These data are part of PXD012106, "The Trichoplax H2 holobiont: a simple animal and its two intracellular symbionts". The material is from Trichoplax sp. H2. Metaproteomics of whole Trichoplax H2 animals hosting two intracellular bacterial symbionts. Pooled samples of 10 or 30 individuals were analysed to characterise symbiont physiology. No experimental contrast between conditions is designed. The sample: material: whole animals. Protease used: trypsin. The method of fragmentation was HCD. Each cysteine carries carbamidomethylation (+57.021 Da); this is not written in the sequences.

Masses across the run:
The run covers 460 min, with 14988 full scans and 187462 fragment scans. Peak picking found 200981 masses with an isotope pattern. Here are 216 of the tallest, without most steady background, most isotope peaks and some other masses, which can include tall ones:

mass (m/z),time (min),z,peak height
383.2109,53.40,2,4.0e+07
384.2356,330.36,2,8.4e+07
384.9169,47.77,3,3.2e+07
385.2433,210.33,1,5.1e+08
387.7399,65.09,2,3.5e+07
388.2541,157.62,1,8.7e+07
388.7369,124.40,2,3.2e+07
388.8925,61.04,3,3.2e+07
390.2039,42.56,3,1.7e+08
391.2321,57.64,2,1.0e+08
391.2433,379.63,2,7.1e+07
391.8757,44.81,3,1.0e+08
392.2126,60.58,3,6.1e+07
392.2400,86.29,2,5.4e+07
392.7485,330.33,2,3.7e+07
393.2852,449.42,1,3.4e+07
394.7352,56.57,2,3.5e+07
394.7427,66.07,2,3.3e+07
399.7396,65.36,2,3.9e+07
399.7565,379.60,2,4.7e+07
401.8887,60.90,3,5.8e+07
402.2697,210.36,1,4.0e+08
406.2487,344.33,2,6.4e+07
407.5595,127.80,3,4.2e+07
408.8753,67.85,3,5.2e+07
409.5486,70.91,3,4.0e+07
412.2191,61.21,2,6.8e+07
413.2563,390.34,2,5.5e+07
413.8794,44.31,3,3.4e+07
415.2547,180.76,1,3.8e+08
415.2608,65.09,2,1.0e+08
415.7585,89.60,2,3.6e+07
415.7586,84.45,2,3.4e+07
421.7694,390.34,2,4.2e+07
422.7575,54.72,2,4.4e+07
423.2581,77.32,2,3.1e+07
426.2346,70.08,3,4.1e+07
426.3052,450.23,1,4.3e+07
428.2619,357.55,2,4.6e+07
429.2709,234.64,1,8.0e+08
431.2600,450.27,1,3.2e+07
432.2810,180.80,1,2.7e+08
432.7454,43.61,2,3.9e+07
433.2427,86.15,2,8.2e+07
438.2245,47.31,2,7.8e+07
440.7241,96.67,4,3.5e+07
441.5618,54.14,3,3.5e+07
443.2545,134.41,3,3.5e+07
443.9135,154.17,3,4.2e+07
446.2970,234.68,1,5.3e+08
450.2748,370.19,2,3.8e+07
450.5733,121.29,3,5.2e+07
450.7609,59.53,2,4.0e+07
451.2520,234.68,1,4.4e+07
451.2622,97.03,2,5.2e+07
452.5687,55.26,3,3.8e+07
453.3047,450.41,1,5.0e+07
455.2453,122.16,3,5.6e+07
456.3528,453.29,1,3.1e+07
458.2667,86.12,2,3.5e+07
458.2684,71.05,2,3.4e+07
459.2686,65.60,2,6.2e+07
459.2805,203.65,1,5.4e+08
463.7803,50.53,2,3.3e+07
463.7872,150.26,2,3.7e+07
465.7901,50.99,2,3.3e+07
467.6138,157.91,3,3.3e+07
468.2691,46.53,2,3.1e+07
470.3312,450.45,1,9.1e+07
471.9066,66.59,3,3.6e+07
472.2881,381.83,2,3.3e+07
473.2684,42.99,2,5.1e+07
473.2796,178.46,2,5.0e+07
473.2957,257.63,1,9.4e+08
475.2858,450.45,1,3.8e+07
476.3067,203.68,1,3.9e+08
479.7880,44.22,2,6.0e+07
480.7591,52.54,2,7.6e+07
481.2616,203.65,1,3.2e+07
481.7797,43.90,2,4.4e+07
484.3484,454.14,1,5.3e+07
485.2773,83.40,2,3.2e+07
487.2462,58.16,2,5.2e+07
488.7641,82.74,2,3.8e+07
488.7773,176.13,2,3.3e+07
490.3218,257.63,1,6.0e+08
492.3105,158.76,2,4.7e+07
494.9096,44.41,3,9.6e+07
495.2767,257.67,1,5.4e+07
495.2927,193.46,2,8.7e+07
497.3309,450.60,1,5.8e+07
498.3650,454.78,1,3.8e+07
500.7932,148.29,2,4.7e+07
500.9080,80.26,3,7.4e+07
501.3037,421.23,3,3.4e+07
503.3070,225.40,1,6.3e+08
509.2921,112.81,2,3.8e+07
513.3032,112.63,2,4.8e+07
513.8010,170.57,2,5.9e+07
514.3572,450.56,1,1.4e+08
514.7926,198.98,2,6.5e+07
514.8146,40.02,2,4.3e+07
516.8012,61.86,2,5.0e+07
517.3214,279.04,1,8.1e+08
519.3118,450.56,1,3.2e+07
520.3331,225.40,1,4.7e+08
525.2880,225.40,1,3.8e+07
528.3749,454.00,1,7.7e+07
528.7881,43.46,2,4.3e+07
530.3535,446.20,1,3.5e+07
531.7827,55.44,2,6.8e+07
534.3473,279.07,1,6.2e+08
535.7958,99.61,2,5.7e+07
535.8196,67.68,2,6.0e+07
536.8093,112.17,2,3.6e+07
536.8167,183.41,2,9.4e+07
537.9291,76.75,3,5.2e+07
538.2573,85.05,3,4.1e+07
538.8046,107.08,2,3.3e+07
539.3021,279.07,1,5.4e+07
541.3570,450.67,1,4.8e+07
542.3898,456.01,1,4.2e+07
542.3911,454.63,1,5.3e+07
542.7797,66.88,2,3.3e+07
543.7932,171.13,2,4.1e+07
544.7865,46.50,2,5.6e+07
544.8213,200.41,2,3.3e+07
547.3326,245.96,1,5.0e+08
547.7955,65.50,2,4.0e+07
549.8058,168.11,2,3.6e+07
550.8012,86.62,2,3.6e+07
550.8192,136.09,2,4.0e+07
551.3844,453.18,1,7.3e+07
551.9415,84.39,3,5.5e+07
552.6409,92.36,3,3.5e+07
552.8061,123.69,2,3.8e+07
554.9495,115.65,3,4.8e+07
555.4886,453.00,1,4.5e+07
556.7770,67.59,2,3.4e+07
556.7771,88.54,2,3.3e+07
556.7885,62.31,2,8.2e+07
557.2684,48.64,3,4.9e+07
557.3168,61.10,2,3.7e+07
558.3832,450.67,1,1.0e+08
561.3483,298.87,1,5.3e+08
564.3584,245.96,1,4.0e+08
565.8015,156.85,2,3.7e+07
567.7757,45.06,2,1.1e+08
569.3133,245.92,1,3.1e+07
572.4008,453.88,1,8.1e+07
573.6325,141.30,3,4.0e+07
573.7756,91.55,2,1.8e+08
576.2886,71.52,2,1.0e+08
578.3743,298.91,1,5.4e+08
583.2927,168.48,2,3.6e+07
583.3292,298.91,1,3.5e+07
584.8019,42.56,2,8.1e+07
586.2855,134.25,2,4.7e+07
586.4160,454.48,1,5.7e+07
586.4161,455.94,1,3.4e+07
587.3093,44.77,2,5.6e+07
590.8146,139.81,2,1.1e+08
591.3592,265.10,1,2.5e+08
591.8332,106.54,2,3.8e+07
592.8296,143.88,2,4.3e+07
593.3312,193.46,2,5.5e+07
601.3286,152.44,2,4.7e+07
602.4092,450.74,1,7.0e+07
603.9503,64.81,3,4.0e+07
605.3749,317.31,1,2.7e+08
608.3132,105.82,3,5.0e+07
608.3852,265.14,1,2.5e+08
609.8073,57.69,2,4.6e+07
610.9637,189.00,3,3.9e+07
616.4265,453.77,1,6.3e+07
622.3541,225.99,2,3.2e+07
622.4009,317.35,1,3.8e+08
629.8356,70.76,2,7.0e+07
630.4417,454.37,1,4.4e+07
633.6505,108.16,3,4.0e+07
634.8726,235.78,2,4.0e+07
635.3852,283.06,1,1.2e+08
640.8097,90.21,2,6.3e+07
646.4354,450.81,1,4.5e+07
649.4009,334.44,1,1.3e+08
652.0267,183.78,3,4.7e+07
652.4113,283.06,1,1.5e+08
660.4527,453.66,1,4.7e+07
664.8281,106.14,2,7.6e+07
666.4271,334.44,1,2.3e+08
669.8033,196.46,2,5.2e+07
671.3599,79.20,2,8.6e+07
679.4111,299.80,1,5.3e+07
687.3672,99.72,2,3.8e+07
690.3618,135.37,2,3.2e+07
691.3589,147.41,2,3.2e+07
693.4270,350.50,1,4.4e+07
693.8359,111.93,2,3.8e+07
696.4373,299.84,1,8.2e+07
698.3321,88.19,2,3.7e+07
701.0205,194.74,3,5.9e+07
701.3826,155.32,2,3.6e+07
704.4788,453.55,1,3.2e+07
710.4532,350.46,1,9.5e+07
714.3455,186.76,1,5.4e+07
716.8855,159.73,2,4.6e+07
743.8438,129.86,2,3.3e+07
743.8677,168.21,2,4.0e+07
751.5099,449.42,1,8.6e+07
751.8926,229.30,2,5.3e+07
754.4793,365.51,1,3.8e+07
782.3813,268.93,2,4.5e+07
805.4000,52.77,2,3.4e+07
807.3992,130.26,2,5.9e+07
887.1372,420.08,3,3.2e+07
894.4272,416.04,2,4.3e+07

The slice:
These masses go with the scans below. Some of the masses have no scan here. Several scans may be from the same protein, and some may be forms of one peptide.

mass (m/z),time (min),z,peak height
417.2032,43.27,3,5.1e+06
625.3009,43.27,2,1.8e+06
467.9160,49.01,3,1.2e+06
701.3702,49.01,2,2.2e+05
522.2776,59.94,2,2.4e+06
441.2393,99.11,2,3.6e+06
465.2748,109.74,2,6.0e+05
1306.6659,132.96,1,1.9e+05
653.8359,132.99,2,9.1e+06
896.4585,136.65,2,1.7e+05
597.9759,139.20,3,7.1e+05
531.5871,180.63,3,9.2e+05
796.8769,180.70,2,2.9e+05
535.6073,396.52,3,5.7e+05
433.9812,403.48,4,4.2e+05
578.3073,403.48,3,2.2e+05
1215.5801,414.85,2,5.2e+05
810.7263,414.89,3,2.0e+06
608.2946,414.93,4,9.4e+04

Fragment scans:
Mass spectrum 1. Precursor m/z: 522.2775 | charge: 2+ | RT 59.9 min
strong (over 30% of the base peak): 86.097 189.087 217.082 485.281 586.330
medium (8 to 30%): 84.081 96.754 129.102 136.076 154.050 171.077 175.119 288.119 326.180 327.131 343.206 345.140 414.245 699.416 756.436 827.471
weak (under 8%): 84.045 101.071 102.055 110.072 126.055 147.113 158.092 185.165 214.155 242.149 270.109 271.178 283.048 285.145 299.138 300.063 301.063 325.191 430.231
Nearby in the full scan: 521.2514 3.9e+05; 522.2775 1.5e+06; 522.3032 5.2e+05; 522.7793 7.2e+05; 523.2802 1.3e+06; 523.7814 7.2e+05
Potential peptides:
#1 SEAGITAAPAR, probability 99%
Annotation: 175.119 -> y1+; 343.206 -> y3+; 414.245 -> y4+; 485.281 -> y5+; 586.330 -> y6+; 699.416 -> y7+; 756.436 -> y8+; 827.471 -> y9+; 217.082 -> b2+; 288.119 -> b3+; 345.140 -> b4+; 158.092 -> y1-NH3+; 326.180 -> y3-NH3+; 270.109 -> b3-H2O+; 327.131 -> b4-H2O+; 189.087 -> a2+; 242.149 -> internal-AGI; 84.045 -> E-H2O immonium; 86.097 -> L/I immonium; 102.055 -> E immonium

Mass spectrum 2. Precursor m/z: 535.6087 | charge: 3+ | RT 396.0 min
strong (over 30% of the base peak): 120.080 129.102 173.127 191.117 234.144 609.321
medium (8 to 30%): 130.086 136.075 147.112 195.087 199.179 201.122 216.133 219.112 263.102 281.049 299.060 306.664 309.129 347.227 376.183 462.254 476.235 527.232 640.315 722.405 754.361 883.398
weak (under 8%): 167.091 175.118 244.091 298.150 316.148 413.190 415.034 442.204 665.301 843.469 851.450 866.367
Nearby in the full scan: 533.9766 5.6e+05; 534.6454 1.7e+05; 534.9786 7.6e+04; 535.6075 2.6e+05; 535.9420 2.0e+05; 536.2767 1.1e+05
Potential peptides:
#1 AFGHNINEIFDISK, probability 99%
Annotation: 147.112 -> y1+; 234.144 -> y2+; 347.227 -> y3+; 462.254 -> y4+; 609.321 -> y5+; 722.405 -> y6+; 851.450 -> y7+; 219.112 -> b2+; 413.190 -> b4+; 527.232 -> b5+; 640.315 -> b6+; 754.361 -> b7+; 883.398 -> b8+; 442.204 -> b8++; 129.102 -> y1-H2O+; 130.086 -> y1-NH3+; 216.133 -> y2-H2O+; 866.367 -> b8-NH3+; 191.117 -> a2+; 167.091 -> internal-GH-CO; 173.127 -> internal-IS-CO; 195.087 -> internal-GH; 201.122 -> internal-IS; 244.091 -> internal-NE; 263.102 -> internal-FD; 309.129 -> internal-GHN; 316.148 -> internal-DIS; 376.183 -> internal-IFD; 120.080 -> F immonium

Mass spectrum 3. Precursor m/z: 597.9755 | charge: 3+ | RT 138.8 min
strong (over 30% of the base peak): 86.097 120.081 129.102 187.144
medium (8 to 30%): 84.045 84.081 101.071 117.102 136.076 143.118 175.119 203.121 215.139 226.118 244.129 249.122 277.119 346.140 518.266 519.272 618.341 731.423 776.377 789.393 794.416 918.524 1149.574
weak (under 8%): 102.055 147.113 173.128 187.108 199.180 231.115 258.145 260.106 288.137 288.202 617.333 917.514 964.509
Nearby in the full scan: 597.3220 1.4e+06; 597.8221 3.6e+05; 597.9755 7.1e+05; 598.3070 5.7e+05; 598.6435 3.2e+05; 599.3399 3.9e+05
Potential peptides:
#1 TLANDKPYITEEELR, probability 90%
Annotation: 175.119 -> y1+; 288.202 -> y2+; 776.377 -> y6+; 1149.574 -> y9+; 789.393 -> y13++; 215.139 -> b2+; 187.144 -> a2+; 244.129 -> internal-DK; 84.045 -> E-H2O immonium; 84.081 -> K-NH3 immonium; 86.097 -> L/I immonium; 102.055 -> E immonium; 136.076 -> Y immonium

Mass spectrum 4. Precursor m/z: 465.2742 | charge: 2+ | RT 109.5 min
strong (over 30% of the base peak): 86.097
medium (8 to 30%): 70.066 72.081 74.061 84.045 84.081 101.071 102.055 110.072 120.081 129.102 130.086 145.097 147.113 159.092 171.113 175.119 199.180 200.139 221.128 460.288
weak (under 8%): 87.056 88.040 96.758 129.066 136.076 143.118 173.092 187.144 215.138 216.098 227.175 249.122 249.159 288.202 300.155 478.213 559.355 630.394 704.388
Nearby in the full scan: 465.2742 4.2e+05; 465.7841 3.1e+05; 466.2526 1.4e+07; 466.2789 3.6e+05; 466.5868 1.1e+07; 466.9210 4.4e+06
Potential peptides:
#1 LGEAVLTAR, probability 99%
Annotation: 175.119 -> y1+; 460.288 -> y4+; 559.355 -> y5+; 630.394 -> y6+; 171.113 -> b2+; 300.155 -> b3+; 143.118 -> a2+; 72.081 -> V immonium; 74.061 -> T immonium; 84.045 -> E-H2O immonium; 86.097 -> L/I immonium; 102.055 -> E immonium

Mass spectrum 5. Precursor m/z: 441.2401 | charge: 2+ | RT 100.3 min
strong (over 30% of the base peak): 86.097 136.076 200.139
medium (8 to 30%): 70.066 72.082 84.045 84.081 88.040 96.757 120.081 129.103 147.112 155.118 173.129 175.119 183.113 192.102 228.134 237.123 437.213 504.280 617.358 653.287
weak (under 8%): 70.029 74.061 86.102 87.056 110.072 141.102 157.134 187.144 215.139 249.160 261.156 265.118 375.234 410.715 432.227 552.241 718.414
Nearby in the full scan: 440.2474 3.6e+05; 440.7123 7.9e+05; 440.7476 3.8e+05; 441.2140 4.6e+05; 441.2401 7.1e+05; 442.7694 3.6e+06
Potential peptides:
#1 YTIESIR, probability 98%
Annotation: 175.119 -> y1+; 375.234 -> y3+; 504.280 -> y4+; 617.358 -> y5+; 718.414 -> y6+; 265.118 -> b2+; 237.123 -> a2+; 432.227 -> p-H2O++; 187.144 -> internal-TI-CO; 215.139 -> internal-TI; 74.061 -> T immonium; 84.045 -> E-H2O immonium; 86.097 -> L/I immonium; 136.076 -> Y immonium

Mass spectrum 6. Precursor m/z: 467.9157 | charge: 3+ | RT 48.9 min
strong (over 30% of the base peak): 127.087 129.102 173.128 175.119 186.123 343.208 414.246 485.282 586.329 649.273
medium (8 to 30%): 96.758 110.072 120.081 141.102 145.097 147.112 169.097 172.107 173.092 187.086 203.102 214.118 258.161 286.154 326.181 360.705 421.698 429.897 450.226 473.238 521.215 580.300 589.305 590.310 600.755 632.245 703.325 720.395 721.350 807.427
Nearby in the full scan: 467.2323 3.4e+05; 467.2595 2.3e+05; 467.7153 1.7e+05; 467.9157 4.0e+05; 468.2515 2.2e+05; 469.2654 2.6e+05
Compared with scan 1, the neutral mass is about 358.18 Da heavier. Recurring here: scan 1's y1+, y3+, y4+, y5+ and y6+. Moved by the same mass: that scan's b4+ to 703.325 (b7+ here).
Potential peptides:
#1 TEKSEAGITAAPAR, probability 90%
Annotation: 175.119 -> y1+; 343.208 -> y3+; 172.107 -> y3++; 414.246 -> y4+; 485.282 -> y5+; 586.329 -> y6+; 703.325 -> b7+; 326.181 -> y3-NH3+; 450.226 -> b9-H2O++; 203.102 -> a2+

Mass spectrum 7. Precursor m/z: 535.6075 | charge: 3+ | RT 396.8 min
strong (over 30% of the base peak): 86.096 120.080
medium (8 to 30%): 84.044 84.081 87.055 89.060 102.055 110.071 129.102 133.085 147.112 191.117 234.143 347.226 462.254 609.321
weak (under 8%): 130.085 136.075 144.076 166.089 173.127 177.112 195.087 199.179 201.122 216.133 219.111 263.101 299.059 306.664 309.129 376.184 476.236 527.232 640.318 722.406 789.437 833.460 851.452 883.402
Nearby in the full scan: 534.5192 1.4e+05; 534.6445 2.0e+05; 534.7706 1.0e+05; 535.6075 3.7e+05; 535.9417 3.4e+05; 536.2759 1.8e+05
Same precursor as scan 2. The peaks in common include scan 2's b8+, y1+, y2+, y3+, y4+, y5+, y6+ and y7+.
Potential peptides:
#1 AFGHNINEIFDISK, probability 99%
Annotation: 147.112 -> y1+; 234.143 -> y2+; 347.226 -> y3+; 462.254 -> y4+; 609.321 -> y5+; 722.406 -> y6+; 851.452 -> y7+; 219.111 -> b2+; 527.232 -> b5+; 640.318 -> b6+; 883.402 -> b8+; 129.102 -> y1-H2O+; 130.085 -> y1-NH3+; 216.133 -> y2-H2O+; 191.117 -> a2+; 173.127 -> internal-IS-CO; 195.087 -> internal-GH; 201.122 -> internal-IS; 263.101 -> internal-FD; 309.129 -> internal-GHN; 376.184 -> internal-IFD; 84.044 -> E-H2O immonium; 84.081 -> K-NH3 immonium; 86.096 -> L/I immonium; 87.055 -> N immonium; 102.055 -> E immonium; 110.071 -> H immonium; 120.080 -> F immonium

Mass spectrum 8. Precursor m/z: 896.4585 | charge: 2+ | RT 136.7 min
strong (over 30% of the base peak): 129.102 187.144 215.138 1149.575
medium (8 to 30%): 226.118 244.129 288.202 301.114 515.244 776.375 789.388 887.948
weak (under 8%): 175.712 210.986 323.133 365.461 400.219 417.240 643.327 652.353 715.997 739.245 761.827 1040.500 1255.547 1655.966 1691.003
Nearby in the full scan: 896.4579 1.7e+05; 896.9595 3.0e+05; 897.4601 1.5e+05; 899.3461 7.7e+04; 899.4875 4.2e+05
Same neutral mass as scan 3, at another charge, but 2 min earlier. The peaks in common include that scan's b2+, y2+, y6+, y9+ and y13++.
Potential peptides:
#1 TLANDKPYITEEELR, probability 99%
Annotation: 288.202 -> y2+; 417.240 -> y3+; 776.375 -> y6+; 1149.575 -> y9+; 789.388 -> y13++; 215.138 -> b2+; 400.219 -> b4+; 515.244 -> b5+; 187.144 -> a2+; 887.948 -> p-NH3++; 244.129 -> internal-DK; 301.114 -> internal-AND

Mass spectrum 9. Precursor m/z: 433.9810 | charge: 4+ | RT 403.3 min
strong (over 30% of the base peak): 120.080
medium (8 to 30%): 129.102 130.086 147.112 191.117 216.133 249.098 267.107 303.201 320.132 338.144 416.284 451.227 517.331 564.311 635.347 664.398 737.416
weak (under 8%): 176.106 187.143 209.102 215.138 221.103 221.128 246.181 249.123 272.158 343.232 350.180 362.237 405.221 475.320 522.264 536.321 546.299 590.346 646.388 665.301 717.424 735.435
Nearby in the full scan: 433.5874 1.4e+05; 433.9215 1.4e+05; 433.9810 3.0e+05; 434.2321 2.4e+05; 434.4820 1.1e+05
Against scan 2, this peptide measures about 128.09 Da heavier. The peaks in common include that scan's y1+. Moved by the same mass: that scan's y2+ to 362.237 (y3+ here), y3+ to 475.320 (y4+ here), y4+ to 590.346 (y5+ here), y5+ to 737.416 (y6+ here).
Potential peptides:
#1 AFGHNINEIFDISKK, probability 90%
Annotation: 147.112 -> y1+; 362.237 -> y3+; 475.320 -> y4+; 590.346 -> y5+; 737.416 -> y6+; 129.102 -> y1-H2O+; 130.086 -> y1-NH3+; 191.117 -> a2+; 120.080 -> F immonium
Likely interfering peptide: EHALLAFTLGVK, charge 3, m/z 433.59; its peaks: 246.181 -> y2+; 267.107 -> b2+; 303.201 -> y3+; 338.144 -> b3+; 416.284 -> y4+; 451.227 -> b4+; 517.331 -> y5+; 564.311 -> b5+; 635.347 -> b6+; 664.398 -> y6+; 735.435 -> y7+

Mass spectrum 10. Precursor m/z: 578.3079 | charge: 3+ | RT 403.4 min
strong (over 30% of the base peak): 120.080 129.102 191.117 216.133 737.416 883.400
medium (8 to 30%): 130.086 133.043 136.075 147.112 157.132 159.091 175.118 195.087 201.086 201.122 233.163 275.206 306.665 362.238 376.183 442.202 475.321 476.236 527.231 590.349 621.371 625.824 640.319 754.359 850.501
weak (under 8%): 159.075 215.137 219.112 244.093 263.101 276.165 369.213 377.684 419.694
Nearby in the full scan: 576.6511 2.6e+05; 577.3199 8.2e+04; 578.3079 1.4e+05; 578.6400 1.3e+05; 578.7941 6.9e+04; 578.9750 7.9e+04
Same neutral mass as scan 9, in a different charge state and at about the same time. Recurring here: scan 9's y1+, y3+, y4+, y5+ and y6+.
Potential peptides:
#1 AFGHNINEIFDISKK, probability 99%
Annotation: 147.112 -> y1+; 275.206 -> y2+; 362.238 -> y3+; 475.321 -> y4+; 590.349 -> y5+; 737.416 -> y6+; 369.213 -> y6++; 850.501 -> y7+; 219.112 -> b2+; 527.231 -> b5+; 640.319 -> b6+; 754.359 -> b7+; 377.684 -> b7++; 883.400 -> b8+; 442.202 -> b8++; 129.102 -> y1-H2O+; 130.086 -> y1-NH3+; 191.117 -> a2+; 195.087 -> internal-GH; 201.122 -> internal-IS; 216.133 -> internal-SK; 244.093 -> internal-NE; 263.101 -> internal-FD; 376.183 -> internal-IFD; 120.080 -> F immonium

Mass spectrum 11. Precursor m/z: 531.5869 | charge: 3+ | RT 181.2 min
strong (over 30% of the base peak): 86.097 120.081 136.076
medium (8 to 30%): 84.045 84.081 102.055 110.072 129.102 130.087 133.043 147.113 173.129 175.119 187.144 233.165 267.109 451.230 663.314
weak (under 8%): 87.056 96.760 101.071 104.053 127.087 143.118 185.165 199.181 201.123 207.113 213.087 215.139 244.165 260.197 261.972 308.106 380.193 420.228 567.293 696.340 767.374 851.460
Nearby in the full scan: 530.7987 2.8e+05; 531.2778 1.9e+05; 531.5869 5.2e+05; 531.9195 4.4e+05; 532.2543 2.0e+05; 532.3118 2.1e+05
Potential peptides:
#1 HELAPDYAEFCIK, probability 99%
Annotation: 147.113 -> y1+; 260.197 -> y2+; 420.228 -> y3+; 567.293 -> y4+; 696.340 -> y5+; 767.374 -> y6+; 267.109 -> b2+; 380.193 -> b3+; 451.230 -> b4+; 663.314 -> b6+; 129.102 -> y1-H2O+; 130.087 -> y1-NH3+; 213.087 -> internal-PD; 308.106 -> internal-FC; 84.045 -> E-H2O immonium; 84.081 -> K-NH3 immonium; 86.097 -> L/I immonium; 102.055 -> E immonium; 110.072 -> H immonium; 120.081 -> F immonium; 133.043 -> C(cam) immonium; 136.076 -> Y immonium

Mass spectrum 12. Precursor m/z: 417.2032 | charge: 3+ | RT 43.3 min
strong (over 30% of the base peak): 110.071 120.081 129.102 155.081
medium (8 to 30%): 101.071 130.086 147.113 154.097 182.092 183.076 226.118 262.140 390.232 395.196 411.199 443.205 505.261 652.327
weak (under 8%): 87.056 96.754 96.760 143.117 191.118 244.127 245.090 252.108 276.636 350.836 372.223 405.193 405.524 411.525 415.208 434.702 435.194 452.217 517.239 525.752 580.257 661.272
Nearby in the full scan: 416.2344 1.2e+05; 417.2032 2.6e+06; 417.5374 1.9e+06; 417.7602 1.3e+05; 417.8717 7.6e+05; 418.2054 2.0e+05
Potential peptides:
#1 QAFNHFDKDK, probability 99%
Annotation: 147.113 -> y1+; 262.140 -> y2+; 390.232 -> y3+; 505.261 -> y4+; 652.327 -> y5+; 395.196 -> y6++; 452.217 -> y7++; 525.752 -> y8++; 350.836 -> y8+++; 129.102 -> y1-H2O+; 130.086 -> y1-NH3+; 244.127 -> y2-H2O+; 372.223 -> y3-H2O+; 517.239 -> y8-NH3++; 182.092 -> b2-H2O+; 183.076 -> b2-NH3+; 443.205 -> b4-H2O+; 580.257 -> b5-H2O+; 101.071 -> a1+; 411.199 -> p-H2O+++; 411.525 -> p-NH3+++; 252.108 -> internal-NH; 87.056 -> N immonium; 110.071 -> H immonium; 120.081 -> F immonium

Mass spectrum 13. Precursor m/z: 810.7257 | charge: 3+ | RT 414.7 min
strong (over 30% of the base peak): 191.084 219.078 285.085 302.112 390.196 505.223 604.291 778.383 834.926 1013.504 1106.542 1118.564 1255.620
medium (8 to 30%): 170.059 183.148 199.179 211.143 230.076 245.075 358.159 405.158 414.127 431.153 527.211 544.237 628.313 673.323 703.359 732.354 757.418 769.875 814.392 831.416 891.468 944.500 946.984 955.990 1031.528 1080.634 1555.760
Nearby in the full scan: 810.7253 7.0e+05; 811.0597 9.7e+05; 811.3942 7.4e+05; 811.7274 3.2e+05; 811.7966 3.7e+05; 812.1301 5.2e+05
Potential peptides:
#1 SMWDELINSVHSSIQVVDNEK, probability 99%
Annotation: 390.196 -> y3+; 505.223 -> y4+; 604.291 -> y5+; 703.359 -> y6+; 831.416 -> y7+; 944.500 -> y8+; 1031.528 -> y9+; 1118.564 -> y10+; 1255.620 -> y11+; 628.313 -> y11++; 1555.760 -> y14+; 778.383 -> y14++; 834.926 -> y15++; 891.468 -> y16++; 955.990 -> y17++; 1013.504 -> y18++; 1106.542 -> y19++; 219.078 -> b2+; 405.158 -> b3+; 814.392 -> y7-NH3+; 769.875 -> y14-NH3++; 946.984 -> y17-H2O++; 191.084 -> a2+; 230.076 -> internal-DN; 245.075 -> internal-DE; 302.112 -> internal-WD; 358.159 -> internal-DEL; 431.153 -> internal-WDE; 544.237 -> internal-WDEL

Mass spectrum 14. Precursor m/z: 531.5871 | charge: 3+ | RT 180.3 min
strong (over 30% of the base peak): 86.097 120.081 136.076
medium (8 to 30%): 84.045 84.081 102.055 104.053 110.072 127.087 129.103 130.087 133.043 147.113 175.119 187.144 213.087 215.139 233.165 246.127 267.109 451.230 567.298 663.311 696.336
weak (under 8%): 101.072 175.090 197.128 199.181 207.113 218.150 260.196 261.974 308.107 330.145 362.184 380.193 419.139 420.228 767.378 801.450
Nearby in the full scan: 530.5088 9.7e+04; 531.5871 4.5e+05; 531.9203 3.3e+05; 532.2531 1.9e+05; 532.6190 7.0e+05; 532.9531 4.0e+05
Same precursor as scan 11. Shared peaks include that scan's b4+, b6+, y1+, y2+, y3+, y4+, y5+ and y6+.
Potential peptides:
#1 HELAPDYAEFCIK, probability 99%
Annotation: 147.113 -> y1+; 260.196 -> y2+; 420.228 -> y3+; 567.298 -> y4+; 696.336 -> y5+; 767.378 -> y6+; 267.109 -> b2+; 380.193 -> b3+; 451.230 -> b4+; 663.311 -> b6+; 129.103 -> y1-H2O+; 130.087 -> y1-NH3+; 362.184 -> b3-H2O+; 213.087 -> internal-PD; 308.107 -> internal-FC; 84.045 -> E-H2O immonium; 84.081 -> K-NH3 immonium; 86.097 -> L/I immonium; 102.055 -> E immonium; 110.072 -> H immonium; 120.081 -> F immonium; 133.043 -> C(cam) immonium; 136.076 -> Y immonium

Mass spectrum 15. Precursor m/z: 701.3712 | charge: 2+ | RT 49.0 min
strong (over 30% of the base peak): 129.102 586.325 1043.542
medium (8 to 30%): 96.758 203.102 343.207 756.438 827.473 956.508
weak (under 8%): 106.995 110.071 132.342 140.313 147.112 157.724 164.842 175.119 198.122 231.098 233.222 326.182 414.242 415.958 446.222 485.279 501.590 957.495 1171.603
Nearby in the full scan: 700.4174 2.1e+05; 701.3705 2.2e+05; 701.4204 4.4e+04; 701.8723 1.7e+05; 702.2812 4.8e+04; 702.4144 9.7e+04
The same neutral mass as scan 6, in a different charge state and at about the same time. The peaks in common include that scan's y1+, y3+, y4+, y5+ and y6+.
Potential peptides:
#1 TEKSEAGITAAPAR, probability 99%
Annotation: 175.119 -> y1+; 343.207 -> y3+; 414.242 -> y4+; 485.279 -> y5+; 586.325 -> y6+; 756.438 -> y8+; 827.473 -> y9+; 956.508 -> y10+; 1043.542 -> y11+; 231.098 -> b2+; 446.222 -> b4+; 326.182 -> y3-NH3+; 203.102 -> a2+

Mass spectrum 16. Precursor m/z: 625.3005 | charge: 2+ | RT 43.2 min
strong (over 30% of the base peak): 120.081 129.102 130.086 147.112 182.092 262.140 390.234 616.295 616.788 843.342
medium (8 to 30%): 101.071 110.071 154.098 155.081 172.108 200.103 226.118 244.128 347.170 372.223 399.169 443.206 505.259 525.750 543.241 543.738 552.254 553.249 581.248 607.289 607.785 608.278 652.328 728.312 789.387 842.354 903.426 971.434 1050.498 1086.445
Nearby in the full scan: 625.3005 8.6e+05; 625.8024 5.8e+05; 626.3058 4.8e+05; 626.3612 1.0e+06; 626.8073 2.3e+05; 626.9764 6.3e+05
Same neutral mass as scan 12, at another charge and at about the same time. The peaks in common include that scan's y1+, y2+, y3+, y4+, y5+ and y8++.
Potential peptides:
#1 QAFNHFDKDK, probability 99%
Annotation: 147.112 -> y1+; 262.140 -> y2+; 390.234 -> y3+; 505.259 -> y4+; 652.328 -> y5+; 789.387 -> y6+; 903.426 -> y7+; 1050.498 -> y8+; 525.750 -> y8++; 200.103 -> b2+; 347.170 -> b3+; 129.102 -> y1-H2O+; 130.086 -> y1-NH3+; 244.128 -> y2-H2O+; 372.223 -> y3-H2O+; 182.092 -> b2-H2O+; 443.206 -> b4-H2O+; 581.248 -> b5-NH3+; 728.312 -> b6-NH3+; 842.354 -> b7-H2O+; 843.342 -> b7-NH3+; 971.434 -> b8-NH3+; 543.241 -> b9-H2O++; 543.738 -> b9-NH3++; 101.071 -> a1+; 172.108 -> a2+; 616.295 -> p-H2O++; 616.788 -> p-NH3++; 110.071 -> H immonium; 120.081 -> F immonium

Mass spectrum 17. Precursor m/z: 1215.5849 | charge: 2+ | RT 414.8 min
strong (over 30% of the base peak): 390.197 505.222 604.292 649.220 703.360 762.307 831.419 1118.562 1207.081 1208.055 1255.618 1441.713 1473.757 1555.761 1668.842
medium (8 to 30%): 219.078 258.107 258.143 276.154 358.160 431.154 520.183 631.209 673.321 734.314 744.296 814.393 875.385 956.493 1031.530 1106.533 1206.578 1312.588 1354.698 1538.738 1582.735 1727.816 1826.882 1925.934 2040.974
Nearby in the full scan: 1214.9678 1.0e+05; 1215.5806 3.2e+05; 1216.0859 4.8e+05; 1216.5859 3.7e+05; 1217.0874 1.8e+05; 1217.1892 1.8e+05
Same neutral mass as scan 13, at another charge and at about the same time. The peaks in common include scan 13's y5+, y6+, y7+, y9+, y10+, y11+, y14+ and y19++.
Potential peptides:
#1 SMWDELINSVHSSIQVVDNEK, probability 99%
Annotation: 276.154 -> y2+; 390.197 -> y3+; 505.222 -> y4+; 604.292 -> y5+; 703.360 -> y6+; 831.419 -> y7+; 1031.530 -> y9+; 1118.562 -> y10+; 1255.618 -> y11+; 1354.698 -> y12+; 1441.713 -> y13+; 1555.761 -> y14+; 1668.842 -> y15+; 1106.533 -> y19++; 219.078 -> b2+; 520.183 -> b4+; 649.220 -> b5+; 762.307 -> b6+; 875.385 -> b7+; 1312.588 -> b11+; 1727.816 -> b15+; 1826.882 -> b16+; 1925.934 -> b17+; 2040.974 -> b18+; 258.143 -> y2-H2O+; 814.393 -> y7-NH3+; 1538.738 -> y14-NH3+; 631.209 -> b5-H2O+; 744.296 -> b6-H2O+; 734.314 -> a6+; 1206.578 -> p-H2O++; 1207.081 -> p-NH3++; 358.160 -> internal-DEL; 431.154 -> internal-WDE

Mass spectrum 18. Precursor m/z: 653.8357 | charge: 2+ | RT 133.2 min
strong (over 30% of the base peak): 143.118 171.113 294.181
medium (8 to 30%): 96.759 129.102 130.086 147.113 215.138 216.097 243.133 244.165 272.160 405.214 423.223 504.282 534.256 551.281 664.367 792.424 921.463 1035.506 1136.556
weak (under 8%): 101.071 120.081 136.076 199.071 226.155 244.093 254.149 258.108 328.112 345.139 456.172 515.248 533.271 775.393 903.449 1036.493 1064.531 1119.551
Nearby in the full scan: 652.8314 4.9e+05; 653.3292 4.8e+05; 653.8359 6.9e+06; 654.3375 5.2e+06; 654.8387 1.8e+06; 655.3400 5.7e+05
Potential peptides:
#1 GITNEQLQEFK, probability 99%
Annotation: 147.113 -> y1+; 294.181 -> y2+; 423.223 -> y3+; 551.281 -> y4+; 664.367 -> y5+; 792.424 -> y6+; 921.463 -> y7+; 1035.506 -> y8+; 1136.556 -> y9+; 171.113 -> b2+; 272.160 -> b3+; 515.248 -> b5+; 129.102 -> y1-H2O+; 130.086 -> y1-NH3+; 405.214 -> y3-H2O+; 533.271 -> y4-H2O+; 534.256 -> y4-NH3+; 775.393 -> y6-NH3+; 903.449 -> y7-H2O+; 254.149 -> b3-H2O+; 143.118 -> a2+; 244.165 -> a3+; 215.138 -> internal-IT; 216.097 -> internal-TN; 244.093 -> internal-NE; 258.108 -> internal-EQ; 345.139 -> internal-TNE; 101.071 -> Q immonium; 120.081 -> F immonium

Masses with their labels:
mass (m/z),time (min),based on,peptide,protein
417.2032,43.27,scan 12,QAFNHFDKDK,Alpha-actinin (B3S0V2)
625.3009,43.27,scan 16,QAFNHFDKDK,Alpha-actinin (B3S0V2)
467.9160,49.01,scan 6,TEKSEAGITAAPAR,AP complex subunit sigma (B3S7S0)
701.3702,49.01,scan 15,TEKSEAGITAAPAR,AP complex subunit sigma (B3S7S0)
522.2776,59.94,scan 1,SEAGITAAPAR,AP complex subunit sigma (B3S7S0)
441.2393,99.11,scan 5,YTIESIR,Alpha-actinin (B3S0V2)
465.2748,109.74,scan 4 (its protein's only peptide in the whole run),LGEAVLTAR,Hydantoinase/oxoprolinase N-terminal domain-containing protein (B3S0J6) (rests on one peptide)
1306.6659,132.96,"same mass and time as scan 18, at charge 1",GITNEQLQEFK,Alpha-actinin (B3S0V2)
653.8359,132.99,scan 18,GITNEQLQEFK,Alpha-actinin (B3S0V2)
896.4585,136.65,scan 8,TLANDKPYITEEELR,Alpha-actinin (B3S0V2)
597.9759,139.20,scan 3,TLANDKPYITEEELR,Alpha-actinin (B3S0V2)
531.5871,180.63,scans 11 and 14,HELAPDYAEFCIK,Alpha-actinin (B3S0V2)
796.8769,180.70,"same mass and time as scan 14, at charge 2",HELAPDYAEFCIK,Alpha-actinin (B3S0V2)
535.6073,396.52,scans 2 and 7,AFGHNINEIFDISK,Alpha-actinin (B3S0V2)
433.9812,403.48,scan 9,AFGHNINEIFDISKK,Alpha-actinin (B3S0V2)
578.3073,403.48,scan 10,AFGHNINEIFDISKK,Alpha-actinin (B3S0V2)
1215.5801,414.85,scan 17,SMWDELINSVHSSIQVVDNEK,Alpha-actinin (B3S0V2)
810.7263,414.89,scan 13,SMWDELINSVHSSIQVVDNEK,Alpha-actinin (B3S0V2)
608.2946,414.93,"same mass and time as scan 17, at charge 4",SMWDELINSVHSSIQVVDNEK,Alpha-actinin (B3S0V2)

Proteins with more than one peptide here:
- Scans 1, 6 and 15: 2 peptides of AP complex subunit sigma (TRIADDRAFT_30652, B3S7S0, Trichoplax adhaerens). These scans cover residues 148-161 of its 186 residues.
- Scans 2, 3, 5, 7, 8, 9, 10, 11, 12, 13, 14, 16, 17 and 18: 8 peptides of Alpha-actinin (TRIADDRAFT_37811, B3S0V2, Trichoplax adhaerens). These scans cover residues 669-683, 697-724, 731-751 and 823-850 of its 880 residues.